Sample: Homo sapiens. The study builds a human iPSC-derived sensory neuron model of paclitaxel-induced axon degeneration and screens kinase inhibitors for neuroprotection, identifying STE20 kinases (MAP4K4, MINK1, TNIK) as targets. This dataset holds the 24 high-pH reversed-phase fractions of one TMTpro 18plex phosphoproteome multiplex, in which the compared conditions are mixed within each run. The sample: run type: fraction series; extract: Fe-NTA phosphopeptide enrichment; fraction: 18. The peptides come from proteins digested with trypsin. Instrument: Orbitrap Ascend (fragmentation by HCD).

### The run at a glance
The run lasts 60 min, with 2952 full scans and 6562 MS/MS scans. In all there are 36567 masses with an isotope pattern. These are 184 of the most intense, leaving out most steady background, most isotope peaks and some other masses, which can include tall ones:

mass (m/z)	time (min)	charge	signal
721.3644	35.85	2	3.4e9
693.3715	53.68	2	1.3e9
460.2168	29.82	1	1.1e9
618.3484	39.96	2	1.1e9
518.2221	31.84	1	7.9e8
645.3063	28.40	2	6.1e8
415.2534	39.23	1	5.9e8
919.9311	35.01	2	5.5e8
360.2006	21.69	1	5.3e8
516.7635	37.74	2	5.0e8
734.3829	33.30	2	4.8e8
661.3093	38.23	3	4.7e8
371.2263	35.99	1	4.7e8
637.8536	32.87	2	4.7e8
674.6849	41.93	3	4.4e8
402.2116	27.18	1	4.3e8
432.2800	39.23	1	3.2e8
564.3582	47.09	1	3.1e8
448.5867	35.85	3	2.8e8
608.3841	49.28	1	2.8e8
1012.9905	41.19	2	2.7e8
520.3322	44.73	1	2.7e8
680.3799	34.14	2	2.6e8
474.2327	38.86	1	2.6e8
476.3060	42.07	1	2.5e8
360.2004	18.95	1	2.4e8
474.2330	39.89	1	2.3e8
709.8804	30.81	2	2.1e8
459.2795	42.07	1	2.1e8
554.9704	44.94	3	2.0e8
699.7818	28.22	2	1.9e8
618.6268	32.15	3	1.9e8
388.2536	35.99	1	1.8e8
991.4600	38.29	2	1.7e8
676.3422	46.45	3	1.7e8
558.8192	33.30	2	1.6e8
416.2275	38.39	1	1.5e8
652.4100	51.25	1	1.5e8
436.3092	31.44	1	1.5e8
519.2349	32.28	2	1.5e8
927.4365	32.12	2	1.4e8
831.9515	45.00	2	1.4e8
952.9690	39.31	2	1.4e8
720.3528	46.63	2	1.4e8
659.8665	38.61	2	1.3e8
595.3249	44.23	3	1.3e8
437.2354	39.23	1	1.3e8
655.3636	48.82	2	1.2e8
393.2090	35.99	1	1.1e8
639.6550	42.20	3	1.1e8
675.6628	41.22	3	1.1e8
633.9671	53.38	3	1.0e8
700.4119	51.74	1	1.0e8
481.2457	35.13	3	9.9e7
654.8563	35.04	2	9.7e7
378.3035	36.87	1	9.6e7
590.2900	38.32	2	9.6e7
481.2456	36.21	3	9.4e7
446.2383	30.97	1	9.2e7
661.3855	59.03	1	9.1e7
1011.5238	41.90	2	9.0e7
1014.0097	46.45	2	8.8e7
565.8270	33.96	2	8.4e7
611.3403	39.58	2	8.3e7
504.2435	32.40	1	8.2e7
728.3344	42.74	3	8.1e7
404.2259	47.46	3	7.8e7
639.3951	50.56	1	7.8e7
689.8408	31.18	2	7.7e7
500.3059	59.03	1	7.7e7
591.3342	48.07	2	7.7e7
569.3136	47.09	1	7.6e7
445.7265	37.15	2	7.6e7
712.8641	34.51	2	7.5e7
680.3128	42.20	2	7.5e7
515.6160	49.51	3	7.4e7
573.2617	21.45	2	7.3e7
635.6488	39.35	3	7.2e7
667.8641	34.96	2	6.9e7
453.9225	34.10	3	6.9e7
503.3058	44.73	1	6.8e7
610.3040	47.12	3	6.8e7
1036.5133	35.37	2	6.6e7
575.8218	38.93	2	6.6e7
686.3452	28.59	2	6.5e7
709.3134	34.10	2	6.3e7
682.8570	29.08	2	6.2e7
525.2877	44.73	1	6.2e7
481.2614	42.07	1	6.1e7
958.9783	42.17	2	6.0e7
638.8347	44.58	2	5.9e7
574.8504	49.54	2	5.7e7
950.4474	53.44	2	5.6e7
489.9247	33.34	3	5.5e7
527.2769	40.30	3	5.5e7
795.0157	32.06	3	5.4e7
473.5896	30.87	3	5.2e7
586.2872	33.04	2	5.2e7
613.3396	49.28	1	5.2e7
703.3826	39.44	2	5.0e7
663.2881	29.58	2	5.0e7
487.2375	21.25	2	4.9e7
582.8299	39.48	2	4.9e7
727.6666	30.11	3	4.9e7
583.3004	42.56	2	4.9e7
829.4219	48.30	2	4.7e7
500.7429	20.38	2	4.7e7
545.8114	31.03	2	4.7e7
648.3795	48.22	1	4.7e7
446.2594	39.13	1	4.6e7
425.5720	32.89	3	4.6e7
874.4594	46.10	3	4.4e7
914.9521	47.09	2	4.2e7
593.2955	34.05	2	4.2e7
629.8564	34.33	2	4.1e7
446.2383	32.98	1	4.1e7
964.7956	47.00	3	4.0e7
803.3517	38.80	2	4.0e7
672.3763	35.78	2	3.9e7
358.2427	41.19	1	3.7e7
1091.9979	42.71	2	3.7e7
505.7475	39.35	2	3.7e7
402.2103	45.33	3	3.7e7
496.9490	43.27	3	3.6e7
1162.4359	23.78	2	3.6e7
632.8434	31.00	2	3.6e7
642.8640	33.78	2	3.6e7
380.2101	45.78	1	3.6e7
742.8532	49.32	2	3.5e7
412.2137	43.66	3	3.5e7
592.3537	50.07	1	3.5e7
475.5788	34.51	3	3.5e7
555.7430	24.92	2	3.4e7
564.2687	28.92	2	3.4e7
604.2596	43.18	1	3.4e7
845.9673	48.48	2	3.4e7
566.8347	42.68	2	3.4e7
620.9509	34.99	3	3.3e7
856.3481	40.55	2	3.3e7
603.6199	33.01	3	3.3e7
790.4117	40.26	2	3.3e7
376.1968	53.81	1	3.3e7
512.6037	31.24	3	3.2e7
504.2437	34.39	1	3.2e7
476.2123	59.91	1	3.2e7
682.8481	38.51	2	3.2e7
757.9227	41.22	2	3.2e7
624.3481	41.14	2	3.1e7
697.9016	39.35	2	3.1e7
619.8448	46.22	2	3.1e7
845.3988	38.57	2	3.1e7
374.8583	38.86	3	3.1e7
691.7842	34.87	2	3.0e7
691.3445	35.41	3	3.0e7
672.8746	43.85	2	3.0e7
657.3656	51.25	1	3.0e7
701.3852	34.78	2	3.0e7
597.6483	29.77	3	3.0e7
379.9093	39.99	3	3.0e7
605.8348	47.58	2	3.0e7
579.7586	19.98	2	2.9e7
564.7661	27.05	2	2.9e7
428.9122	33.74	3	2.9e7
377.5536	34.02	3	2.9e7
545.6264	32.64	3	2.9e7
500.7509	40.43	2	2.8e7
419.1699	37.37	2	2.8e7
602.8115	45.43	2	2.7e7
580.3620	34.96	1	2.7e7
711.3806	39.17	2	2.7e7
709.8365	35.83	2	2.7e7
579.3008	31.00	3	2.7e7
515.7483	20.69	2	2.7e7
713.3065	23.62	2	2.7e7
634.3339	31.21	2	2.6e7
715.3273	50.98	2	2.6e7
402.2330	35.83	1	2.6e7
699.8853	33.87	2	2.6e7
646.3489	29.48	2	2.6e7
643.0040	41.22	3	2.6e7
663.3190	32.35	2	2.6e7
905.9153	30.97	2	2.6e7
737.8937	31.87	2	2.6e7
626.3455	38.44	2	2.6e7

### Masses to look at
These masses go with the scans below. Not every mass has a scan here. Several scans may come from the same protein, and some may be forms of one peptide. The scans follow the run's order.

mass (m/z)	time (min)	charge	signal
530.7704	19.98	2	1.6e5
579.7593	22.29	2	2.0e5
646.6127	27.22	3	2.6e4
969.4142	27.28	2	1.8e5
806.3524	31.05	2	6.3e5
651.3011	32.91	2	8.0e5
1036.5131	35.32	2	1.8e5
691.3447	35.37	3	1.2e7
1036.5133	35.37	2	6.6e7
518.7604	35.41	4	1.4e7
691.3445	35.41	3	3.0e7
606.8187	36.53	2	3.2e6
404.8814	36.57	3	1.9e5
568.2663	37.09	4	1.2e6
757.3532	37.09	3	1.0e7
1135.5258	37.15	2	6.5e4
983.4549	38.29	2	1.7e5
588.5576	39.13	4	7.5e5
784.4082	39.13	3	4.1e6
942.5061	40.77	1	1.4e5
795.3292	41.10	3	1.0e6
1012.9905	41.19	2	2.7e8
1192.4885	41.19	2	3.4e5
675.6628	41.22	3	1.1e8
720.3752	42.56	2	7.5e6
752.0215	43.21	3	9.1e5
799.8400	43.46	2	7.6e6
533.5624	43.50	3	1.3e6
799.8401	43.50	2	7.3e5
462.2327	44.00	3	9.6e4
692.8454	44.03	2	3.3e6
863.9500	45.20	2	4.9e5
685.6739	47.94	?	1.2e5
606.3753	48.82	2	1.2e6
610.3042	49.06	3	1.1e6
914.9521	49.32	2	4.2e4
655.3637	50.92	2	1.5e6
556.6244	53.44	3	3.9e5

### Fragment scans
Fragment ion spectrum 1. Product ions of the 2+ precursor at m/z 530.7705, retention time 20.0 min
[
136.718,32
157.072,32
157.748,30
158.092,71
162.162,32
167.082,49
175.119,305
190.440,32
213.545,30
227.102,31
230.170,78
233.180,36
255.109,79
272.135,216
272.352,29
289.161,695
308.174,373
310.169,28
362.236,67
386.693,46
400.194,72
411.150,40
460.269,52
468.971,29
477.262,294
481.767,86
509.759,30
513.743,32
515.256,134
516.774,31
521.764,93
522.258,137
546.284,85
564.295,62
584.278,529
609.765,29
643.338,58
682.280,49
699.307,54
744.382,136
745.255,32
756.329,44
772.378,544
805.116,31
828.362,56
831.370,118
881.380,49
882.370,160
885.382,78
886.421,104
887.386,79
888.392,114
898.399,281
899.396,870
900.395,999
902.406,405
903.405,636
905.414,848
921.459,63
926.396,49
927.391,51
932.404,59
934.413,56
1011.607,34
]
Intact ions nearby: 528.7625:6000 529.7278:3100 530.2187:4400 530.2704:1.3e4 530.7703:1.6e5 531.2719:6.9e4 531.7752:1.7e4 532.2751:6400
Fragment matches:
175.12,y1
289.16,y2
515.26,y4
584.28,y5
699.31,y6
362.24,b1
477.26,b2
546.28,b3
643.34,b4
772.38,b5
886.42,b6
158.09,y1-NH3
272.14,y2-NH3
400.19,y3-H2O
682.28,y6-NH3
744.38,a5
521.76,precursor-H2O++
522.26,precursor-NH3++
411.15,int(DS[Dehydrated]PE)
What it could be:
#1 [TMTpro]-GDS[Dehydrated]PENR	fairly high, 85%
From: Protein transport protein Sec16A (SEC16A, O15027)

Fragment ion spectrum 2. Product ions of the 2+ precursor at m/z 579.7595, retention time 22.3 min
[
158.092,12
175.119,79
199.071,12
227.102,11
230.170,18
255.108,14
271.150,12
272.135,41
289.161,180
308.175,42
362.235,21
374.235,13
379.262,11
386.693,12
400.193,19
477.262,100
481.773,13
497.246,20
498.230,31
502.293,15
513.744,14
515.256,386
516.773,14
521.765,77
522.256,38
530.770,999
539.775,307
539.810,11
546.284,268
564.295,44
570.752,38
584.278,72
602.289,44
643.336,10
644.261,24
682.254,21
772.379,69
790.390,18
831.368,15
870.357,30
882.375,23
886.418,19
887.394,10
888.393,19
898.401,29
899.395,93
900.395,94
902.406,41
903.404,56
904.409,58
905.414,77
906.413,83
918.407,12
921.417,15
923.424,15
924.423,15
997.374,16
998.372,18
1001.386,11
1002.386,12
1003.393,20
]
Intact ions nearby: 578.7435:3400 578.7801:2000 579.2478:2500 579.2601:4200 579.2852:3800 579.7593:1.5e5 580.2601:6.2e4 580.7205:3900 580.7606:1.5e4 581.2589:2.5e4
Relative to scan 1, this peptide measures about 97.98 Da heavier. Shared peaks include scan 1's b1, b2, y1, y2 and y4. Moved by the same mass: scan 1's b3 to 644.26, b5 to 870.36, y5 to 682.25.
Fragment matches:
175.12,y1
289.16,y2
515.26,y4
682.25,y5
362.24,b1
477.26,b2
644.26,b3
870.36,b5
158.09,y1-NH3
271.15,y2-H2O
272.14,y2-NH3
400.19,y3-H2O
497.25,y4-H2O
498.23,y4-NH3
584.28,y5-H3PO4
546.28,b3-H3PO4
643.34,b4-H3PO4
772.38,b5-H3PO4
886.42,b6-H3PO4
530.77,precursor-H3PO4++
570.75,precursor-H2O++
227.10,int(PE)
What it could be:
#1 [TMTpro]-GDS[Phospho]PENR	high, 99%
From: Protein transport protein Sec16A (SEC16A, O15027)

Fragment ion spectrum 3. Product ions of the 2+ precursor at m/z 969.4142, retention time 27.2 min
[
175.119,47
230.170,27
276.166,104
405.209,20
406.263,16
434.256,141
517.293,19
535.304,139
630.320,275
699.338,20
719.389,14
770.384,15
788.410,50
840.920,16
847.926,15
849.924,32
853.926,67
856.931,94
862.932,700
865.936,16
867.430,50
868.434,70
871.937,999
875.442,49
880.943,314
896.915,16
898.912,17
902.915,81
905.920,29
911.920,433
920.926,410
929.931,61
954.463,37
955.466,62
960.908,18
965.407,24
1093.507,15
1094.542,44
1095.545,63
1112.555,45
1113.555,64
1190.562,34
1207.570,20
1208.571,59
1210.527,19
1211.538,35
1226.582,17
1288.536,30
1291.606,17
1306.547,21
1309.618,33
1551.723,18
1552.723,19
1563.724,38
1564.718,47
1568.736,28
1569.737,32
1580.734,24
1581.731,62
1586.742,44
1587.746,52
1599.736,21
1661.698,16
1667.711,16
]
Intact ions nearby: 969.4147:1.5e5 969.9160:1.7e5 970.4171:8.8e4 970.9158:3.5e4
Fragment matches:
175.12,y1
276.17,y2
405.21,y3
630.32,y5
965.41,y8
434.26,b1
535.30,b2
719.39,b4
699.34,y6-H3PO4
770.38,y7-H3PO4
867.43,y8-H3PO4
954.46,y9-H3PO4
517.29,b2-H2O
788.41,b5-H3PO4
875.44,b6-H3PO4
1210.53,b9-H3PO4
406.26,a1
960.91,precursor-NH3++
What it could be:
#1 [TMTpro]-ETPSS[Phospho]SPAS[Phospho]PQETR	fairly high, 85%
#2 [TMTpro]-ETPSSS[Phospho]PAS[Phospho]PQETR	very low, 10%
The peaks do not settle the modification site.
From: Sorbin and SH3 domain-containing protein 1 (SORBS1, Q9BX66)

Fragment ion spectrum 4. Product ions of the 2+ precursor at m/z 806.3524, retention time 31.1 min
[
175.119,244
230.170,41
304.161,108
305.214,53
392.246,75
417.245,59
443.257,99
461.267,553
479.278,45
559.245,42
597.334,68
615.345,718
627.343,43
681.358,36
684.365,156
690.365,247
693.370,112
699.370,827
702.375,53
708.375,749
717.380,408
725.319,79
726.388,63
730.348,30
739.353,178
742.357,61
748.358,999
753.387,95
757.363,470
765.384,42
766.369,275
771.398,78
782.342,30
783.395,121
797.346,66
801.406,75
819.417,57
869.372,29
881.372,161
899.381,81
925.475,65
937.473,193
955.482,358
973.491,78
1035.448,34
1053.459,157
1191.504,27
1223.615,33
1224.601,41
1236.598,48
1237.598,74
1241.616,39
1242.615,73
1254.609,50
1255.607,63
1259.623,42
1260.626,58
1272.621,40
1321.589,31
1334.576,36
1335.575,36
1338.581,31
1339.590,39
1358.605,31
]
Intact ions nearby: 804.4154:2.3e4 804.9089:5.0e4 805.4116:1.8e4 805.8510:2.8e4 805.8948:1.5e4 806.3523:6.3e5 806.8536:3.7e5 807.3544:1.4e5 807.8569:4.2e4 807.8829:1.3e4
Fragment matches:
175.12,y1
304.16,y2
417.25,y3
615.35,y5
782.34,y6
869.37,y7
1053.46,y9
392.25,b1
559.25,b2
597.33,y5-H2O
684.37,y6-H3PO4
771.40,y7-H3PO4
955.48,y9-H3PO4
1035.45,y9-H2O
461.27,b2-H3PO4
725.32,b4-H2O
899.38,b6-H3PO4
757.36,precursor-H3PO4++
797.35,precursor-H2O++
305.21,cleaved tag
What it could be:
#1 [TMTpro]-SS[Phospho]PSSS[Phospho]PTLER	fairly high, 95%
From: Protocadherin-18 (PCDH18, Q9HCL0)

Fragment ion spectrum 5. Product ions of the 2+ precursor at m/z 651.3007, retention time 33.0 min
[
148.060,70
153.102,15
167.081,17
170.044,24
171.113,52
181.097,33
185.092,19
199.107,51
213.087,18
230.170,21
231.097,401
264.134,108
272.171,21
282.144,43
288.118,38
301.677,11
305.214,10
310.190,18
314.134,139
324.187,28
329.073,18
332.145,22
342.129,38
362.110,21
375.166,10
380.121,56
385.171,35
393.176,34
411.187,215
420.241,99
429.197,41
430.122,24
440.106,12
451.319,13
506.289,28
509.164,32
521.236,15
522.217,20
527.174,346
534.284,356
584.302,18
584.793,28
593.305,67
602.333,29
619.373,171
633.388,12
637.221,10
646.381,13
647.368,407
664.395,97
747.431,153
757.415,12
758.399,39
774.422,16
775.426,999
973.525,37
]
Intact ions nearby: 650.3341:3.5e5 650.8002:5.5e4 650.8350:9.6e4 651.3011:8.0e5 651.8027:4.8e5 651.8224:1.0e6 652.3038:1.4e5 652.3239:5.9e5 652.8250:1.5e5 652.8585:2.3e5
Fragment matches:
148.06,y1
329.07,y2
430.12,y3
527.17,y4
420.24,b1
534.28,b2
647.37,b3
775.43,b4
973.53,b6
231.10,y2-H3PO4
332.15,y3-H3PO4
429.20,y4-H3PO4
509.16,y4-H2O
637.22,y5-H2O
757.42,b4-H2O
758.40,b4-NH3
506.29,a2
619.37,a3
747.43,a4
171.11,int(PT-CO)
181.10,int(PT-H2O)
199.11,int(PT)
362.11,int(PTT[Phospho]-H2O)
380.12,int(PTT[Phospho])
305.21,cleaved tag
What it could be:
#1 [TMTpro]-DNIQPTT[Phospho]E	high, 99%
From: Thyroid hormone receptor-associated protein 3 (THRAP3, Q9Y2W1)

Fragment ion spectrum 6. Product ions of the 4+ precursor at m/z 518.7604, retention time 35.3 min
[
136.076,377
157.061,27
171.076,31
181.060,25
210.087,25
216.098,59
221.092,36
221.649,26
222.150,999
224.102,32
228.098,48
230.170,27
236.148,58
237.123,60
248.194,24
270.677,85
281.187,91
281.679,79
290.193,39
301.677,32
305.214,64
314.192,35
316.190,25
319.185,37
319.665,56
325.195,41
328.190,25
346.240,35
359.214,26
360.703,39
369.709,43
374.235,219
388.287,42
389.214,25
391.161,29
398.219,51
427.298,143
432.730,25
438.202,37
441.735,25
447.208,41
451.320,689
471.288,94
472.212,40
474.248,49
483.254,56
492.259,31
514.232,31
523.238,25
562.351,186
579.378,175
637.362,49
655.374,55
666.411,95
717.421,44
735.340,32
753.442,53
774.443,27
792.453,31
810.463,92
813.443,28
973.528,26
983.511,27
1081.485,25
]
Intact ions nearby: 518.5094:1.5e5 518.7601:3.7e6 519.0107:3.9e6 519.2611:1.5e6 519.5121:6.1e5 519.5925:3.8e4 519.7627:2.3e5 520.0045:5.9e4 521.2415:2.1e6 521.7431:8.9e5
Fragment matches:
451.32,y1
579.38,y2
290.19,y2++
666.41,y3
753.44,y4
810.46,y5
973.53,y6
472.21,b1
562.35,y2-NH3
281.68,y2-NH3++
325.20,y3-NH3++
792.45,y5-H2O
471.29,b2-H3PO4
655.37,b4-H3PO4
735.34,b4-H2O
813.44,b6-H3PO4
1081.49,b8-H2O
216.10,int(SQ)
221.09,int(YG)
136.08,imm Y
305.21,cleaved tag
What it could be:
#1 [TMTpro]-S[Phospho]PPSTGSTYGSSQK[TMTpro]	high, 99%
From: Thyroid hormone receptor-associated protein 3 (THRAP3, Q9Y2W1)

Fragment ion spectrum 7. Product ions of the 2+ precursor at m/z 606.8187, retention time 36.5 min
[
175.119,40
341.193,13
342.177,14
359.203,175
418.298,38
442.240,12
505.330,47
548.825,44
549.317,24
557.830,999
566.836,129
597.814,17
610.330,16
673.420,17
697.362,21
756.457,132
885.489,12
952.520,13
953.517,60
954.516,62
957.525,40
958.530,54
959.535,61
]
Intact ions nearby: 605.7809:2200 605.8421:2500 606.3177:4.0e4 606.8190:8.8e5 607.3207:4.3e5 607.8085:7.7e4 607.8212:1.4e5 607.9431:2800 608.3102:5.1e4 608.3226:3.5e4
Fragment matches:
175.12,y1
359.20,y3
418.30,b1
505.33,b2
673.42,b4
341.19,y3-H2O
342.18,y3-NH3
442.24,y4-H3PO4
610.33,y6-H3PO4
697.36,y7-H3PO4
756.46,b5-H3PO4
557.83,precursor-H3PO4++
597.81,precursor-H2O++
What it could be:
#1 [TMTpro]-LSPAT[Phospho]PSR	high, 99%
From: ATPase MORC2 (MORC2, Q9Y6X9)

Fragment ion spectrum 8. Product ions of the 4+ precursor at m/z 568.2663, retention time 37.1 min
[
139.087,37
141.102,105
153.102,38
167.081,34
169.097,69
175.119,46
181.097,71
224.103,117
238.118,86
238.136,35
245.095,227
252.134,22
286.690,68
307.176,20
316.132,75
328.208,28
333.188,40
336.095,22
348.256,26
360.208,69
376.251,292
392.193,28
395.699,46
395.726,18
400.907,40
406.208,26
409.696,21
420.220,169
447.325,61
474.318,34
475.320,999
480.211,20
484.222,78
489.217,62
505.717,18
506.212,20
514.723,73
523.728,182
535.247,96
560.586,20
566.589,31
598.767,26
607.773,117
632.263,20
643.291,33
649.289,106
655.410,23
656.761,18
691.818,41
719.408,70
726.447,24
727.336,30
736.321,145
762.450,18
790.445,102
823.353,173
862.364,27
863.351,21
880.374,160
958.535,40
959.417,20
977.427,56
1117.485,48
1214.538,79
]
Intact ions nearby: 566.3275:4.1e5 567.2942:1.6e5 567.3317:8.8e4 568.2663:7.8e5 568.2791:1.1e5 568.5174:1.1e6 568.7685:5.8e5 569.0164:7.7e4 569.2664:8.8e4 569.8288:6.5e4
Fragment matches:
175.12,y1
333.19,y3
420.22,y4
535.25,y5
649.29,y6
736.32,y7
823.35,y8
880.37,y9
977.43,y10
489.22,y10++
656.76,y13++
376.25,b1
475.32,b2
719.41,b4
790.45,b5
958.54,b7
632.26,y6-NH3
862.36,y9-H2O
863.35,y9-NH3
959.42,y10-H2O
480.21,y10-H2O++
523.73,y11-H3PO4++
1117.49,y12-H3PO4
1214.54,y13-H3PO4
607.77,y13-H3PO4++
643.29,y14-H3PO4++
691.82,y15-H3PO4++
727.34,y16-H3PO4++
655.41,b4-CH4SO
726.45,b5-CH4SO
348.26,a1
447.33,a2
762.45,a5
141.10,int(AP-CO)
169.10,int(AP)
245.10,int(PM[Oxidation])
316.13,int(PM[Oxidation]A)
336.10,int(PAS[Phospho])
484.22,int(PM[Oxidation]APA)
What it could be:
#1 [TMTpro]-AVPM[Oxidation]APAPAS[Phospho]PGSSNDSSAR	high, 99%
From: Microtubule-associated protein 1S (MAP1S, Q66K74)

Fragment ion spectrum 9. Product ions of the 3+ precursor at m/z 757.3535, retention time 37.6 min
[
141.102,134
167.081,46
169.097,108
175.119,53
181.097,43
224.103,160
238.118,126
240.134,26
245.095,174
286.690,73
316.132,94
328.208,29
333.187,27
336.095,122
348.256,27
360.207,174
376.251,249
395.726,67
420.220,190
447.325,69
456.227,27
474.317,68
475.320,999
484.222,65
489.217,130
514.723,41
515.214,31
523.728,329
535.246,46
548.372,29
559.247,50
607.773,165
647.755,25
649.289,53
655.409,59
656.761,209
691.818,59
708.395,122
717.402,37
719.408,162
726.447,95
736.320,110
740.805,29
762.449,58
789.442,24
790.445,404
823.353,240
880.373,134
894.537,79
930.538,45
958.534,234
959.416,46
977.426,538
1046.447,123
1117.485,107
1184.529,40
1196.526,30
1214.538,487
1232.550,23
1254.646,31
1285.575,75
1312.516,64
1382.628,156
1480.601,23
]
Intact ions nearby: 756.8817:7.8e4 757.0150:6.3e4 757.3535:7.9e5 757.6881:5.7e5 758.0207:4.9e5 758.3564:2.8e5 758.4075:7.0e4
Same neutral mass as scan 8, in a different charge state. The peaks in common include that scan's y5, y6, y7, y8, y9, y10, y10++ and y13++.
Fragment matches:
175.12,y1
333.19,y3
420.22,y4
535.25,y5
649.29,y6
736.32,y7
823.35,y8
880.37,y9
977.43,y10
489.22,y10++
1312.52,y13
656.76,y13++
1480.60,y15
740.81,y15++
376.25,b1
475.32,b2
719.41,b4
790.45,b5
958.53,b7
959.42,y10-H2O
1046.45,y11-H3PO4
523.73,y11-H3PO4++
1117.49,y12-H3PO4
559.25,y12-H3PO4++
1214.54,y13-H3PO4
607.77,y13-H3PO4++
647.76,y13-H2O++
1285.58,y14-H3PO4
1382.63,y15-H3PO4
691.82,y15-H3PO4++
655.41,b4-CH4SO
726.45,b5-CH4SO
894.54,b7-CH4SO
348.26,a1
447.33,a2
762.45,a5
930.54,a7
141.10,int(AP-CO)
169.10,int(AP)
240.13,int(APA)
245.10,int(PM[Oxidation])
316.13,int(PM[Oxidation]A)
336.10,int(PAS[Phospho])
484.22,int(PM[Oxidation]APA)
What it could be:
#1 [TMTpro]-AVPM[Oxidation]APAPAS[Phospho]PGSSNDSSAR	high, 99%
From: Microtubule-associated protein 1S (MAP1S, Q66K74)

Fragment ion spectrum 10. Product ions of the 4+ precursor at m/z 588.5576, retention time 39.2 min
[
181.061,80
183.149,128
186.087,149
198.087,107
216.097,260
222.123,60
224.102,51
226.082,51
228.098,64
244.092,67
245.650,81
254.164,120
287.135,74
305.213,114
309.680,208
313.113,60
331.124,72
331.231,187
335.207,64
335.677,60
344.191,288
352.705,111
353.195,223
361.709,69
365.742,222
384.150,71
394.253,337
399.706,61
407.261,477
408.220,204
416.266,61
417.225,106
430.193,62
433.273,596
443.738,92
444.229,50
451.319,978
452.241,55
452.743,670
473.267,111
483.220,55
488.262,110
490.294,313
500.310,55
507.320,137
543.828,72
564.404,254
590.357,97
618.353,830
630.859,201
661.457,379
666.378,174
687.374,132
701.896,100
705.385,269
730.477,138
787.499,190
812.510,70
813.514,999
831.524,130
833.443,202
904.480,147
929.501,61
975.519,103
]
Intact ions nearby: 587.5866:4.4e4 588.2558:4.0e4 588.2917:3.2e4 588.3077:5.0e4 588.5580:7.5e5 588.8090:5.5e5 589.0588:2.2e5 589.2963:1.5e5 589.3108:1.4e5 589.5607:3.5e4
Fragment matches:
451.32,y1
564.40,y2
661.46,y3
331.23,y3++
929.50,y5
433.27,b1
490.29,b2
618.35,b3
705.39,b4
833.44,b5
904.48,b6
975.52,b7
730.48,y4-H3PO4
365.74,y4-H3PO4++
831.52,y5-H3PO4
416.27,y5-H3PO4++
473.27,b2-NH3
687.37,b4-H2O
590.36,a3
186.09,int(GQ)
198.09,int(QS-H2O)
216.10,int(QS)
287.14,int(SQA)
305.21,cleaved tag
What it could be:
#1 [TMTpro]-QGQSQAASSSSVTS[Phospho]PIK[TMTpro]	high, 99%
From: Cyclin-T2 (CCNT2, O60583)

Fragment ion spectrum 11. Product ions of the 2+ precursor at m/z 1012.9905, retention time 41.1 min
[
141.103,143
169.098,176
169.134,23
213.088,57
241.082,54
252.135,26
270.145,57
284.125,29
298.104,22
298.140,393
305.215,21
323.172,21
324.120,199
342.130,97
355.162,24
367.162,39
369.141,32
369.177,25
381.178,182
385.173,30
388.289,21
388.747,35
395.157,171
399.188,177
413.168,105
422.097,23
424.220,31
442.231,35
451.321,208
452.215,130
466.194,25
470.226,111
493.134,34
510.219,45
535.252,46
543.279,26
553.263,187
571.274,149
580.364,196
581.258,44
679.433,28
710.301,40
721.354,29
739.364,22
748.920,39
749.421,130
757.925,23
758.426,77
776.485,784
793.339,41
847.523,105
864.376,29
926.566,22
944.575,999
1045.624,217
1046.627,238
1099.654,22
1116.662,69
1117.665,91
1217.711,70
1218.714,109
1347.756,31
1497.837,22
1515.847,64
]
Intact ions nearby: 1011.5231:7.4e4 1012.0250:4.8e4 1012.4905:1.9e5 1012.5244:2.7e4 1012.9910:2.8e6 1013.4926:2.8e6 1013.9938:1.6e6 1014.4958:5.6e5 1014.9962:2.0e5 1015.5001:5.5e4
Fragment matches:
451.32,y1
580.36,y2
679.43,y3
776.49,y4
847.52,y5
944.58,y6
1045.62,y7
1116.66,y8
1217.71,y9
757.93,y12++
926.57,y6-H2O
748.92,y12-H2O++
241.08,b2-H3PO4
342.13,b3-H3PO4
422.10,b3-H2O
413.17,b4-H3PO4
493.13,b4-H2O
510.22,b5-H3PO4
581.26,b6-H3PO4
710.30,b7-H3PO4
141.10,int(AP-CO)
169.10,int(AP)
252.14,int(TAP-H2O)
270.15,int(TAP)
298.14,int(PAE)
369.18,int(APAE)
399.19,int(ETAP)
470.23,int(PAETA)
571.27,int(PAETAT)
305.22,cleaved tag
1046.63,y7 isotope
1117.67,y8 isotope
What it could be:
#1 [Acetyl]-S[Phospho]ETAPAETATPAPVEK[TMTpro]	fairly high, 90%
#2 [Acetyl]-SET[Phospho]APAETATPAPVEK[TMTpro]	very low, 10%
The peaks do not settle the modification site.
From: Histone H1.5 (H1-5, P16401)

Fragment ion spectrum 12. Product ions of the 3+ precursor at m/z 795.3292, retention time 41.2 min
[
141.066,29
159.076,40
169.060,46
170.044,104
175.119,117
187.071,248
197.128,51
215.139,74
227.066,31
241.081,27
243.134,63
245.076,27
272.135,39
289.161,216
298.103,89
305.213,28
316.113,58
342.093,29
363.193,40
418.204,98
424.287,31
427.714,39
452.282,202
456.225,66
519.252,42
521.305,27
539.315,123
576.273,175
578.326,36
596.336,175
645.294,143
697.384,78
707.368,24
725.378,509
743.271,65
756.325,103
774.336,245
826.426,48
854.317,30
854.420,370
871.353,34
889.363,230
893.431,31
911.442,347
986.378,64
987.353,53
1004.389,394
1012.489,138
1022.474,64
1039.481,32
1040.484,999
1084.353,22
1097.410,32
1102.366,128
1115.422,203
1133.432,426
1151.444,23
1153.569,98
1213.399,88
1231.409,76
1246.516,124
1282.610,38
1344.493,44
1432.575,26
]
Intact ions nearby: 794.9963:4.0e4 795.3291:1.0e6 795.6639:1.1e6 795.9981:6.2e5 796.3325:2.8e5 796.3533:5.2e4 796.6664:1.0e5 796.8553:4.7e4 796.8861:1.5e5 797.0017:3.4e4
Fragment matches:
175.12,y1
289.16,y2
418.20,y3
519.25,y4
576.27,y5
743.27,y6
1102.37,y9
1231.41,y10
1344.49,y11
452.28,b1
539.32,b2
596.34,b3
725.38,b4
854.42,b5
911.44,b6
1040.48,b7
1153.57,b8
1282.61,b9
272.14,y2-NH3
645.29,y6-H3PO4
774.34,y7-H3PO4
889.36,y8-H3PO4
1004.39,y9-H3PO4
1084.35,y9-H2O
1133.43,y10-H3PO4
1213.40,y10-H2O
1246.52,y11-H3PO4
1432.58,y13-H3PO4
521.31,b2-H2O
578.33,b3-H2O
707.37,b4-H2O
893.43,b6-H2O
1022.47,b7-H2O
424.29,a1
697.38,a4
826.43,a5
1012.49,a7
141.07,int(GT-H2O)
159.08,int(GT)
169.06,int(GE-H2O)
187.07,int(GE)
215.14,int(EI-CO)
227.07,int(ED-H2O)
243.13,int(EI)
245.08,int(ED)
298.10,int(GEE-H2O)
316.11,int(GEE)
305.21,cleaved tag
What it could be:
#1 [TMTpro]-FSGEEGEIEDDES[Phospho]GTENR	high, 99%
From: Thyroid hormone receptor-associated protein 3 (THRAP3, Q9Y2W1)

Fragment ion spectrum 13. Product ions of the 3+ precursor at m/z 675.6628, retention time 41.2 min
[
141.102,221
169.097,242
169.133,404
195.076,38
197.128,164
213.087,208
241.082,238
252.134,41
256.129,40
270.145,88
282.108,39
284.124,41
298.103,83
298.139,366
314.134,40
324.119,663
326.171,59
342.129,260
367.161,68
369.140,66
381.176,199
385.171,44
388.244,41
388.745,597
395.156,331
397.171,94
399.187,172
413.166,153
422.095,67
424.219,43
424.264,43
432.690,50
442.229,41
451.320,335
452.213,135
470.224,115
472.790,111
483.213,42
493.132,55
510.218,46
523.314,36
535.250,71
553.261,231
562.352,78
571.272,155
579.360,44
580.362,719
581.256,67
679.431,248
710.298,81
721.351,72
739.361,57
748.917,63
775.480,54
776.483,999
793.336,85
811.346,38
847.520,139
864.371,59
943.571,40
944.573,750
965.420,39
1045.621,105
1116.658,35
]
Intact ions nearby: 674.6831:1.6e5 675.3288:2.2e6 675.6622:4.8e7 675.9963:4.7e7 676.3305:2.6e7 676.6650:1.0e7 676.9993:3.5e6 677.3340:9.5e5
The same neutral mass as scan 11, at another charge and at about the same time. The peaks in common include that scan's y1, y2, y3, y4, y5, y6, y7 and y8.
Fragment matches:
451.32,y1
580.36,y2
679.43,y3
776.48,y4
388.75,y4++
847.52,y5
424.26,y5++
944.57,y6
472.79,y6++
1045.62,y7
523.31,y7++
1116.66,y8
562.35,y2-H2O
748.92,y12-H2O++
241.08,b2-H3PO4
342.13,b3-H3PO4
422.10,b3-H2O
413.17,b4-H3PO4
493.13,b4-H2O
510.22,b5-H3PO4
581.26,b6-H3PO4
710.30,b7-H3PO4
811.35,b8-H3PO4
141.10,int(AP-CO)
169.10,int(AP)
169.13,int(PV-CO)
197.13,int(PV)
252.13,int(TAP-H2O)
270.15,int(TAP)
298.14,int(PAE)
326.17,int(PVE)
399.19,int(ETAP)
470.22,int(PAETA)
571.27,int(PAETAT)
What it could be:
#1 [Acetyl]-S[Phospho]ETAPAETATPAPVEK[TMTpro]	fairly high, 95%
#2 [Acetyl]-SET[Phospho]APAETATPAPVEK[TMTpro]	very low, 5%
The peaks do not settle the modification site.
From: Histone H1.5 (H1-5, P16401)

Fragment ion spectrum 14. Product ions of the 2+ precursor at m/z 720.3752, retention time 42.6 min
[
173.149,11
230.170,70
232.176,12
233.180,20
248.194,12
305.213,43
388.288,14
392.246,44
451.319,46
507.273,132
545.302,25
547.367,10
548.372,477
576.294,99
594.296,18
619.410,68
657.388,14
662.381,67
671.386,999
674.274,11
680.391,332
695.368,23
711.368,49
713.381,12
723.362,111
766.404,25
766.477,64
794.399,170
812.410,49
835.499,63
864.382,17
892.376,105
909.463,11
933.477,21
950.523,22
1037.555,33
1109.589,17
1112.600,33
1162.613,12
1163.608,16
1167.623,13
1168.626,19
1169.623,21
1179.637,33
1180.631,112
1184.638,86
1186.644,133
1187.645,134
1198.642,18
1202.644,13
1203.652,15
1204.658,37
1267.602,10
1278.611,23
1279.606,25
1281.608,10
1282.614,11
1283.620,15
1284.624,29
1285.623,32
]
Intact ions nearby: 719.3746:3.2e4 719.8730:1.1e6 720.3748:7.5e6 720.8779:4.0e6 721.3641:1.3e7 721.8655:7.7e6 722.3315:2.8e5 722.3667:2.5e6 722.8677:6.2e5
Fragment matches:
451.32,y1
548.37,y2
619.41,y3
766.48,y4
933.48,y5
392.25,b1
507.27,b2
674.27,b3
892.38,b5
835.50,y5-H3PO4
950.52,y6-H3PO4
576.29,b3-H3PO4
723.36,b4-H3PO4
794.40,b5-H3PO4
864.38,a5
671.39,precursor-H3PO4++
711.37,precursor-H2O++
305.21,cleaved tag
What it could be:
#1 [TMTpro]-SDS[Phospho]FAPK[TMTpro]	high, 99%
From: Thyroid hormone receptor-associated protein 3 (THRAP3, Q9Y2W1)

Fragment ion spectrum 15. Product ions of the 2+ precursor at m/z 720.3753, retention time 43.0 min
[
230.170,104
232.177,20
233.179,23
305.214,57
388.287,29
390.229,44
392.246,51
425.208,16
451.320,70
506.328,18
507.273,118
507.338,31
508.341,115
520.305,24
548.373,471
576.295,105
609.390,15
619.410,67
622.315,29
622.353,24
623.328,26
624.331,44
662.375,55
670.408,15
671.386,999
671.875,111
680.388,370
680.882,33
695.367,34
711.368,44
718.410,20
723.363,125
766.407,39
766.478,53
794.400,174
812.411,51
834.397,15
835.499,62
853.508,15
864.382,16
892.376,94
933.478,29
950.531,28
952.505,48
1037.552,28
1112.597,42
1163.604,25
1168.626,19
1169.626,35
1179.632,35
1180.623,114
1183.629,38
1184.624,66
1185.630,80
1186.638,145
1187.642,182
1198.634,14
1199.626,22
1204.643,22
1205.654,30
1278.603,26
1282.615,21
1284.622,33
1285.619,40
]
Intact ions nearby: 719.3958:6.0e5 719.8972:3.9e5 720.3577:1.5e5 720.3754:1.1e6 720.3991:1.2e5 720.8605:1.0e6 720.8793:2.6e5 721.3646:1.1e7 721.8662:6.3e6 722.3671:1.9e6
The same precursor as scan 14 and at about the same time. The peaks in common include scan 14's b1, b2, b5, y1, y2, y3, y4 and y5.
Fragment matches:
451.32,y1
548.37,y2
619.41,y3
766.48,y4
933.48,y5
392.25,b1
507.27,b2
892.38,b5
835.50,y5-H3PO4
950.53,y6-H3PO4
576.30,b3-H3PO4
723.36,b4-H3PO4
794.40,b5-H3PO4
864.38,a5
671.39,precursor-H3PO4++
711.37,precursor-H2O++
305.21,cleaved tag
What it could be:
#1 [TMTpro]-SDS[Phospho]FAPK[TMTpro]	high, 99%
From: Thyroid hormone receptor-associated protein 3 (THRAP3, Q9Y2W1)

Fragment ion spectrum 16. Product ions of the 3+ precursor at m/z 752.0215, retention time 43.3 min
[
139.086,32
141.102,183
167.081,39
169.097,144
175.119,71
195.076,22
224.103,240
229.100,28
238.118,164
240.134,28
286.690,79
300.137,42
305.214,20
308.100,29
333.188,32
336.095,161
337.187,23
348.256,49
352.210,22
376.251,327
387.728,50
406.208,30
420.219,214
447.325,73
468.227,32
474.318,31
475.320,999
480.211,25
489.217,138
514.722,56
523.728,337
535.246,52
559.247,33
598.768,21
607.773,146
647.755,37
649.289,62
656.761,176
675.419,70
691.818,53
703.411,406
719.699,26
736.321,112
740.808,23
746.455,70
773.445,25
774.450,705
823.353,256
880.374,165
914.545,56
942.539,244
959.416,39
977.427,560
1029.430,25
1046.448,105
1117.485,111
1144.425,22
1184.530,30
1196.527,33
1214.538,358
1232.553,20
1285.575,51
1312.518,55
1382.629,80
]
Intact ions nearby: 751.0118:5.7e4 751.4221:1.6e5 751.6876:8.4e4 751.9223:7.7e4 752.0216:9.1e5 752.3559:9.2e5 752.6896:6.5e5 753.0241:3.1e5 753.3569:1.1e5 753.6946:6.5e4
Relative to scan 8, the neutral mass is about 15.99 Da lighter. Recurring here: that scan's y5, y6, y7, y8, y9, y10, y10++ and y13++. Moved by the same mass: that scan's b4 to 703.41, b5 to 774.45, b7 to 942.54.
Fragment matches:
175.12,y1
333.19,y3
420.22,y4
535.25,y5
649.29,y6
736.32,y7
823.35,y8
880.37,y9
977.43,y10
489.22,y10++
1144.43,y11
1312.52,y13
656.76,y13++
740.81,y15++
376.25,b1
475.32,b2
703.41,b4
774.45,b5
942.54,b7
959.42,y10-H2O
480.21,y10-H2O++
1046.45,y11-H3PO4
523.73,y11-H3PO4++
1117.49,y12-H3PO4
559.25,y12-H3PO4++
1214.54,y13-H3PO4
607.77,y13-H3PO4++
647.76,y13-H2O++
1285.58,y14-H3PO4
1382.63,y15-H3PO4
691.82,y15-H3PO4++
348.26,a1
447.33,a2
675.42,a4
746.46,a5
914.55,a7
141.10,int(AP-CO)
169.10,int(AP)
229.10,int(PM)
240.13,int(APA)
300.14,int(PMA)
336.10,int(PAS[Phospho])
337.19,int(APAP)
468.23,int(PMAPA)
305.21,cleaved tag
What it could be:
#1 [TMTpro]-AVPMAPAPAS[Phospho]PGSSNDSSAR	high, 99%
From: Microtubule-associated protein 1S (MAP1S, Q66K74)

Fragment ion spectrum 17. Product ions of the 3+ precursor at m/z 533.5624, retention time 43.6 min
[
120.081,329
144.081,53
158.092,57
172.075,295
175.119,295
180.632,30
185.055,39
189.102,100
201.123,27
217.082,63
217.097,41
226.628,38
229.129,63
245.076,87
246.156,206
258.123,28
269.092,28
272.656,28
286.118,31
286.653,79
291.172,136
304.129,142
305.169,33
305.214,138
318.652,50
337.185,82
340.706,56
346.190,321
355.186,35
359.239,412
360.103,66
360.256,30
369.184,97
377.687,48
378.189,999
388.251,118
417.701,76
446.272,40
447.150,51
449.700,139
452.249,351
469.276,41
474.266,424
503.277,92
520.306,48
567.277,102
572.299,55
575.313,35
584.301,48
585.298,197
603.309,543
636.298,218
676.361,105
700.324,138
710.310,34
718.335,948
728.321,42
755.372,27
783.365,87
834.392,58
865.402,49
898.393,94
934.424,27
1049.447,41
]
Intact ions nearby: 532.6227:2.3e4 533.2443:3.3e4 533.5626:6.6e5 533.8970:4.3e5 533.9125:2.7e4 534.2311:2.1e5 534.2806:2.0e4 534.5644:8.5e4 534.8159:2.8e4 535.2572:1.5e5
Fragment matches:
175.12,y1
246.16,y2
359.24,y3
474.27,y4
603.31,y5
718.34,y6
865.40,y7
452.25,b1
567.28,b2
158.09,y1-NH3
229.13,y2-NH3
585.30,y5-H2O
700.32,y6-H2O
934.42,y8-H3PO4
1049.45,y9-H3PO4
503.28,b2-CH4SO
636.30,b3-H3PO4
783.37,b4-H3PO4
898.39,b5-H3PO4
217.08,int(DE-CO)
245.08,int(DE)
360.10,int(DED)
120.08,imm F
305.21,cleaved tag
What it could be:
#1 [TMTpro]-M[Oxidation]DS[Phospho]FDEDLAR	high, 99%
From: Thyroid hormone receptor-associated protein 3 (THRAP3, Q9Y2W1)

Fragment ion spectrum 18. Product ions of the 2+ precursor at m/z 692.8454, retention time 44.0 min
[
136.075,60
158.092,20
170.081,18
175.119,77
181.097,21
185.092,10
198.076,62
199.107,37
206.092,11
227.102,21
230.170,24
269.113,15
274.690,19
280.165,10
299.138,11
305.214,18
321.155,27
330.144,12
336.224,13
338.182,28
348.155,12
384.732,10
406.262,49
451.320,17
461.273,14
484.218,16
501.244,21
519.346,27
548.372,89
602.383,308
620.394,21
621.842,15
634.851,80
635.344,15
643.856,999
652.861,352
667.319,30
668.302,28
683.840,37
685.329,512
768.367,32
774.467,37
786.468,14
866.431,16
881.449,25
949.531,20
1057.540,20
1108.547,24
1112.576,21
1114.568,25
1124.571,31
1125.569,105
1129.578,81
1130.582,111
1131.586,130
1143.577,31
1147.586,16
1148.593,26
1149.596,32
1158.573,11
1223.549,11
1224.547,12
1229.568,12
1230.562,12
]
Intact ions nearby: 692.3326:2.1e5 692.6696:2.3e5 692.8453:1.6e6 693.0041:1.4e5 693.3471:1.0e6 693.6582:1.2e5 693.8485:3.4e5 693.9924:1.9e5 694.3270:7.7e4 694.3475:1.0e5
Fragment matches:
175.12,y1
338.18,y2
501.24,y3
685.33,y5
406.26,b1
519.35,b2
158.09,y1-NH3
321.16,y2-NH3
484.22,y3-NH3
667.32,y5-H2O
668.30,y5-NH3
768.37,y6-H3PO4
881.45,y7-H3PO4
602.38,b3-H3PO4
786.47,b5-H3PO4
866.43,b5-H2O
949.53,b6-H3PO4
643.86,precursor-H3PO4++
683.84,precursor-H2O++
185.09,int(PS)
330.14,int(PSY-H2O)
348.16,int(PSY)
136.08,imm Y
305.21,cleaved tag
What it could be:
#1 [TMTpro]-TLT[Phospho]PSYYR	high, 99%
From: Ras-related protein Rab-18 (RAB18, Q9NP72)

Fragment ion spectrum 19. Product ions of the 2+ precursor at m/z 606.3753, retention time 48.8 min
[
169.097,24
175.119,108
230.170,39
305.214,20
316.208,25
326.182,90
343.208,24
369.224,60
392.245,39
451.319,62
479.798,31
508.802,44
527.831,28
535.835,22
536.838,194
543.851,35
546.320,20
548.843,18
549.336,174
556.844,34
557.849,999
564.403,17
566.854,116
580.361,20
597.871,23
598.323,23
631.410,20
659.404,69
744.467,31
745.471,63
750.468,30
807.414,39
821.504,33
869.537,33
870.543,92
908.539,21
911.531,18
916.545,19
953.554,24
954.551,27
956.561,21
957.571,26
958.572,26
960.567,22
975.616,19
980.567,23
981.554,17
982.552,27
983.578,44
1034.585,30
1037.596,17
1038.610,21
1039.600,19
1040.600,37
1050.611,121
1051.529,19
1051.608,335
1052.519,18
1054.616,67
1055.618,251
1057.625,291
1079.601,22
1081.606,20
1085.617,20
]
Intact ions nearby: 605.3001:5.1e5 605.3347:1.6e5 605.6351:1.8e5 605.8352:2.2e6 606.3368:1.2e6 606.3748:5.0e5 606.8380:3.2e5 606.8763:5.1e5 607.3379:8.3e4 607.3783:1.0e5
Fragment matches:
175.12,y1
343.21,y3
392.25,b1
546.32,b3
659.40,b4
869.54,b6
326.18,y3-NH3
631.41,a4
305.21,cleaved tag
What it could be:
#1 [TMTpro]-SAT[Dehydrated]LPLPAR	very low, 35%
From: Sorbin and SH3 domain-containing protein 1 (SORBS1, Q9BX66), if the peptide is right

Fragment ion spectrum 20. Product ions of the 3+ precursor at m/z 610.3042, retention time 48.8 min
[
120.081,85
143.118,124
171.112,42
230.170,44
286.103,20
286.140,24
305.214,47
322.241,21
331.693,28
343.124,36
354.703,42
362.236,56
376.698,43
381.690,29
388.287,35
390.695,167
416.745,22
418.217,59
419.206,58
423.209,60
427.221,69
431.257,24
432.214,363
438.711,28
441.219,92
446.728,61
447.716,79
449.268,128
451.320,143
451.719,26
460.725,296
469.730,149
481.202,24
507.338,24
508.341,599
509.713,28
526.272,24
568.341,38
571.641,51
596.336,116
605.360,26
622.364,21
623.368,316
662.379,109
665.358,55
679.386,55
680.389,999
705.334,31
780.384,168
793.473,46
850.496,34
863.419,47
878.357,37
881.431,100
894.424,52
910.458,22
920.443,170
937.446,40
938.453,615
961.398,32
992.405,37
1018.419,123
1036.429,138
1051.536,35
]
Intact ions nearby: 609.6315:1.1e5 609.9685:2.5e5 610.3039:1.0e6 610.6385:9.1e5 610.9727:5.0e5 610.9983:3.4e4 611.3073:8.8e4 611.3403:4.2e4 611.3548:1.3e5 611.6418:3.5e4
Fragment matches:
451.32,y1
508.34,y2
623.37,y3
680.39,y4
793.47,y5
850.50,y6
362.24,b1
449.27,b2
596.34,b3
878.36,b5
1036.43,b7
605.36,y3-H2O
662.38,y4-H2O
331.69,y4-H2O++
416.75,y6-H2O++
431.26,b2-H2O
665.36,b4-H3PO4
780.38,b5-H3PO4
881.43,b6-H3PO4
961.40,b6-H2O
938.45,b7-H3PO4
1018.42,b7-H2O
1051.54,b8-H3PO4
568.34,a3
143.12,int(GL-CO)
171.11,int(GL)
286.14,int(LGD)
120.08,imm F
305.21,cleaved tag
What it could be:
#1 [TMTpro]-GSFS[Phospho]DTGLGDGK[TMTpro]	high, 99%
From: Thyroid hormone receptor-associated protein 3 (THRAP3, Q9Y2W1)

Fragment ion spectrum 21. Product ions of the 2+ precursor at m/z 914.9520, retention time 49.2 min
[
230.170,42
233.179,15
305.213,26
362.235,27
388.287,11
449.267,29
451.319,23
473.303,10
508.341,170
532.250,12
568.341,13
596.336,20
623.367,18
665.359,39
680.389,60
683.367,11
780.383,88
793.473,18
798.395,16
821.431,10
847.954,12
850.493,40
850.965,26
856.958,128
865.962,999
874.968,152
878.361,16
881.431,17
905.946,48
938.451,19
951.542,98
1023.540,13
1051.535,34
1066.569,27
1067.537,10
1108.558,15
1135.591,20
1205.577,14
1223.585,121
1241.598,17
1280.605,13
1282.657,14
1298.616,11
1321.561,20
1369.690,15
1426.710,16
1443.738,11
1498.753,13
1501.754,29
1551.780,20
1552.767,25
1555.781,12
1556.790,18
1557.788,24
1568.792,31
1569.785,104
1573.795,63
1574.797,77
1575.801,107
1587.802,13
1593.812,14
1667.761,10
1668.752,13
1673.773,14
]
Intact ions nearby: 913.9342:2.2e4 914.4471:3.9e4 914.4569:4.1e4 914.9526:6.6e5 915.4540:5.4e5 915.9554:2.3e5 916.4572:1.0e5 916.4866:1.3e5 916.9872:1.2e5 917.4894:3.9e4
The same neutral mass as scan 20, at another charge and at about the same time. Shared peaks include that scan's b3, b5, y1, y2, y3, y4, y5 and y6.
Fragment matches:
451.32,y1
508.34,y2
623.37,y3
680.39,y4
793.47,y5
850.49,y6
951.54,y7
1066.57,y8
362.24,b1
449.27,b2
596.34,b3
878.36,b5
1321.56,b10
1135.59,y9-H3PO4
1282.66,y10-H3PO4
1369.69,y11-H3PO4
665.36,b4-H3PO4
780.38,b5-H3PO4
881.43,b6-H3PO4
938.45,b7-H3PO4
1051.54,b8-H3PO4
1108.56,b9-H3PO4
1223.59,b10-H3PO4
1280.61,b11-H3PO4
568.34,a3
865.96,precursor-H3PO4++
905.95,precursor-H2O++
305.21,cleaved tag
What it could be:
#1 [TMTpro]-GSFS[Phospho]DTGLGDGK[TMTpro]	high, 98%
From: Thyroid hormone receptor-associated protein 3 (THRAP3, Q9Y2W1)

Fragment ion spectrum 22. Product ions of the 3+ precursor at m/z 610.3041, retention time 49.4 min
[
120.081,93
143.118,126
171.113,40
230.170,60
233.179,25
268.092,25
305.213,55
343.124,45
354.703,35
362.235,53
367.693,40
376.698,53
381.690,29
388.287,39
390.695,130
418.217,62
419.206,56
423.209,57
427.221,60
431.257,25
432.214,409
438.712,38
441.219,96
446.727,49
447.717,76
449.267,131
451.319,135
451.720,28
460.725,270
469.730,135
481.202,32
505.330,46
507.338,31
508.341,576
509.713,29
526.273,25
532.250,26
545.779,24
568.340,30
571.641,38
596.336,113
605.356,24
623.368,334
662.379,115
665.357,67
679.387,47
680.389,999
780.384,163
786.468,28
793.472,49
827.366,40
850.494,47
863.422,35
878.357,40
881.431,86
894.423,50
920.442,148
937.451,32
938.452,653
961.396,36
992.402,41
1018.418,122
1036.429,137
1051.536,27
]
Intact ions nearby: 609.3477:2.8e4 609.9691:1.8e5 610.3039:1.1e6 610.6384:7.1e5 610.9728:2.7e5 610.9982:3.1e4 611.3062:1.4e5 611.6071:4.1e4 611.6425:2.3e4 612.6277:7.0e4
Same precursor as scan 20. The peaks in common include scan 20's b5, b7, y1, y2, y3, y4, y5 and y6.
Fragment matches:
451.32,y1
508.34,y2
623.37,y3
680.39,y4
793.47,y5
850.49,y6
362.24,b1
449.27,b2
596.34,b3
878.36,b5
1036.43,b7
605.36,y3-H2O
662.38,y4-H2O
431.26,b2-H2O
665.36,b4-H3PO4
780.38,b5-H3PO4
881.43,b6-H3PO4
961.40,b6-H2O
938.45,b7-H3PO4
1018.42,b7-H2O
1051.54,b8-H3PO4
568.34,a3
143.12,int(GL-CO)
171.11,int(GL)
120.08,imm F
305.21,cleaved tag
What it could be:
#1 [TMTpro]-GSFS[Phospho]DTGLGDGK[TMTpro]	high, 99%
From: Thyroid hormone receptor-associated protein 3 (THRAP3, Q9Y2W1)

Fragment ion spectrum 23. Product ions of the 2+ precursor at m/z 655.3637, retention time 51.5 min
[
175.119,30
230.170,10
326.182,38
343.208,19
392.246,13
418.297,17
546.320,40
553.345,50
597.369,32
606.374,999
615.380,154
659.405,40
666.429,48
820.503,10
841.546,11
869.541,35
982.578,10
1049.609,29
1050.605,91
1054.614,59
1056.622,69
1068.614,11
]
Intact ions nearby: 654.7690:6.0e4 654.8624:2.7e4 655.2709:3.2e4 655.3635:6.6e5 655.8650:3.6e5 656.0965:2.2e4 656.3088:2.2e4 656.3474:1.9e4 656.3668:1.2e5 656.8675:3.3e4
Fragment matches:
175.12,y1
343.21,y3
553.35,y5
666.43,y6
392.25,b1
326.18,y3-NH3
820.50,y8-H3PO4
546.32,b3-H3PO4
659.41,b4-H3PO4
869.54,b6-H3PO4
606.37,precursor-H3PO4++
What it could be:
#1 [TMTpro]-SAT[Phospho]LPLPAR	fairly high, 95%
From: Sorbin and SH3 domain-containing protein 1 (SORBS1, Q9BX66)

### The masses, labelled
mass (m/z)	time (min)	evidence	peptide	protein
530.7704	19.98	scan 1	[TMTpro]-GDS[Dehydrated]PENR	SEC16A
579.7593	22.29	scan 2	[TMTpro]-GDS[Phospho]PENR	SEC16A
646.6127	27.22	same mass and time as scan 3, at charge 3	[TMTpro]-ETPSS[Phospho]SPAS[Phospho]PQETR (site uncertain)	SORBS1
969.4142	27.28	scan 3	[TMTpro]-ETPSS[Phospho]SPAS[Phospho]PQETR (site uncertain)	SORBS1
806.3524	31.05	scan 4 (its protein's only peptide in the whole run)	[TMTpro]-SS[Phospho]PSSS[Phospho]PTLER	PCDH18 (rests on one peptide)
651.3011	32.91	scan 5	[TMTpro]-DNIQPTT[Phospho]E	THRAP3
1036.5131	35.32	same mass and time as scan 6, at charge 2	[TMTpro]-S[Phospho]PPSTGSTYGSSQK[TMTpro]	THRAP3
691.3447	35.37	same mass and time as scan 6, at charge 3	[TMTpro]-S[Phospho]PPSTGSTYGSSQK[TMTpro]	THRAP3
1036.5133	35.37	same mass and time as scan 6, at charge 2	[TMTpro]-S[Phospho]PPSTGSTYGSSQK[TMTpro]	THRAP3
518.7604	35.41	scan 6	[TMTpro]-S[Phospho]PPSTGSTYGSSQK[TMTpro]	THRAP3
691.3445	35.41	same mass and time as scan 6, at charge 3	[TMTpro]-S[Phospho]PPSTGSTYGSSQK[TMTpro]	THRAP3
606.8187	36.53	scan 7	[TMTpro]-LSPAT[Phospho]PSR	MORC2
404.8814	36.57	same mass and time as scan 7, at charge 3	[TMTpro]-LSPAT[Phospho]PSR	MORC2
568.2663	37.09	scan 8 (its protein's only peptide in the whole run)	[TMTpro]-AVPM[Oxidation]APAPAS[Phospho]PGSSNDSSAR	MAP1S (rests on one peptide)
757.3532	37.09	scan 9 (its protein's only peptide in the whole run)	[TMTpro]-AVPM[Oxidation]APAPAS[Phospho]PGSSNDSSAR	MAP1S (rests on one peptide)
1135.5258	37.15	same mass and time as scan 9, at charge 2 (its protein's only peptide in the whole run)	[TMTpro]-AVPM[Oxidation]APAPAS[Phospho]PGSSNDSSAR	MAP1S (rests on one peptide)
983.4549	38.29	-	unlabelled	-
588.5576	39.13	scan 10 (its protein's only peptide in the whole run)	[TMTpro]-QGQSQAASSSSVTS[Phospho]PIK[TMTpro]	CCNT2 (rests on one peptide)
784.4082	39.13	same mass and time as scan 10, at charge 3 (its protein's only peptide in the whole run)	[TMTpro]-QGQSQAASSSSVTS[Phospho]PIK[TMTpro]	CCNT2 (rests on one peptide)
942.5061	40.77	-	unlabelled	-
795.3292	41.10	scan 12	[TMTpro]-FSGEEGEIEDDES[Phospho]GTENR	THRAP3
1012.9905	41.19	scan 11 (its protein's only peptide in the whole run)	[Acetyl]-S[Phospho]ETAPAETATPAPVEK[TMTpro] (site uncertain)	H1-5 (rests on one peptide)
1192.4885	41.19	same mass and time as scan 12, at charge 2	[TMTpro]-FSGEEGEIEDDES[Phospho]GTENR	THRAP3
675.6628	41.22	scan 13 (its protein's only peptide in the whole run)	[Acetyl]-S[Phospho]ETAPAETATPAPVEK[TMTpro] (site uncertain)	H1-5 (rests on one peptide)
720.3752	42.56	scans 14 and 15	[TMTpro]-SDS[Phospho]FAPK[TMTpro]	THRAP3
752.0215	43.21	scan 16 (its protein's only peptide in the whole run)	[TMTpro]-AVPMAPAPAS[Phospho]PGSSNDSSAR	MAP1S (rests on one peptide)
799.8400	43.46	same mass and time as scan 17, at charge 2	[TMTpro]-M[Oxidation]DS[Phospho]FDEDLAR	THRAP3
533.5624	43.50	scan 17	[TMTpro]-M[Oxidation]DS[Phospho]FDEDLAR	THRAP3
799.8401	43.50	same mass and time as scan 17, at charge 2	[TMTpro]-M[Oxidation]DS[Phospho]FDEDLAR	THRAP3
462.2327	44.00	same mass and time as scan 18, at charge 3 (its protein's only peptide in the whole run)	[TMTpro]-TLT[Phospho]PSYYR	RAB18 (rests on one peptide)
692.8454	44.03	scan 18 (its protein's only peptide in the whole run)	[TMTpro]-TLT[Phospho]PSYYR	RAB18 (rests on one peptide)
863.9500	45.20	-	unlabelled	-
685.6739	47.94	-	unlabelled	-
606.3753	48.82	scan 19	[TMTpro]-SAT[Dehydrated]LPLPAR (only a guess)	SORBS1, if the peptide is right
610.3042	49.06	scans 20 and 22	[TMTpro]-GSFS[Phospho]DTGLGDGK[TMTpro]	THRAP3
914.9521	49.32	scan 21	[TMTpro]-GSFS[Phospho]DTGLGDGK[TMTpro]	THRAP3
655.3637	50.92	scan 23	[TMTpro]-SAT[Phospho]LPLPAR	SORBS1
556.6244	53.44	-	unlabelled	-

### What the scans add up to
- Scans 3 and 23: 2 peptides of Sorbin and SH3 domain-containing protein 1 (SORBS1, Q9BX66). These scans cover residues 81-94 and 495-503 of its 1292 residues. Scan 19 may belong here too.
- Scans 5, 6, 12, 14, 15, 17, 20, 21 and 22: 6 peptides of Thyroid hormone receptor-associated protein 3 (THRAP3, Q9Y2W1). These scans cover residues 320-333, 376-387, 390-396, 573-582, 927-944 and 948-955 of its 955 residues.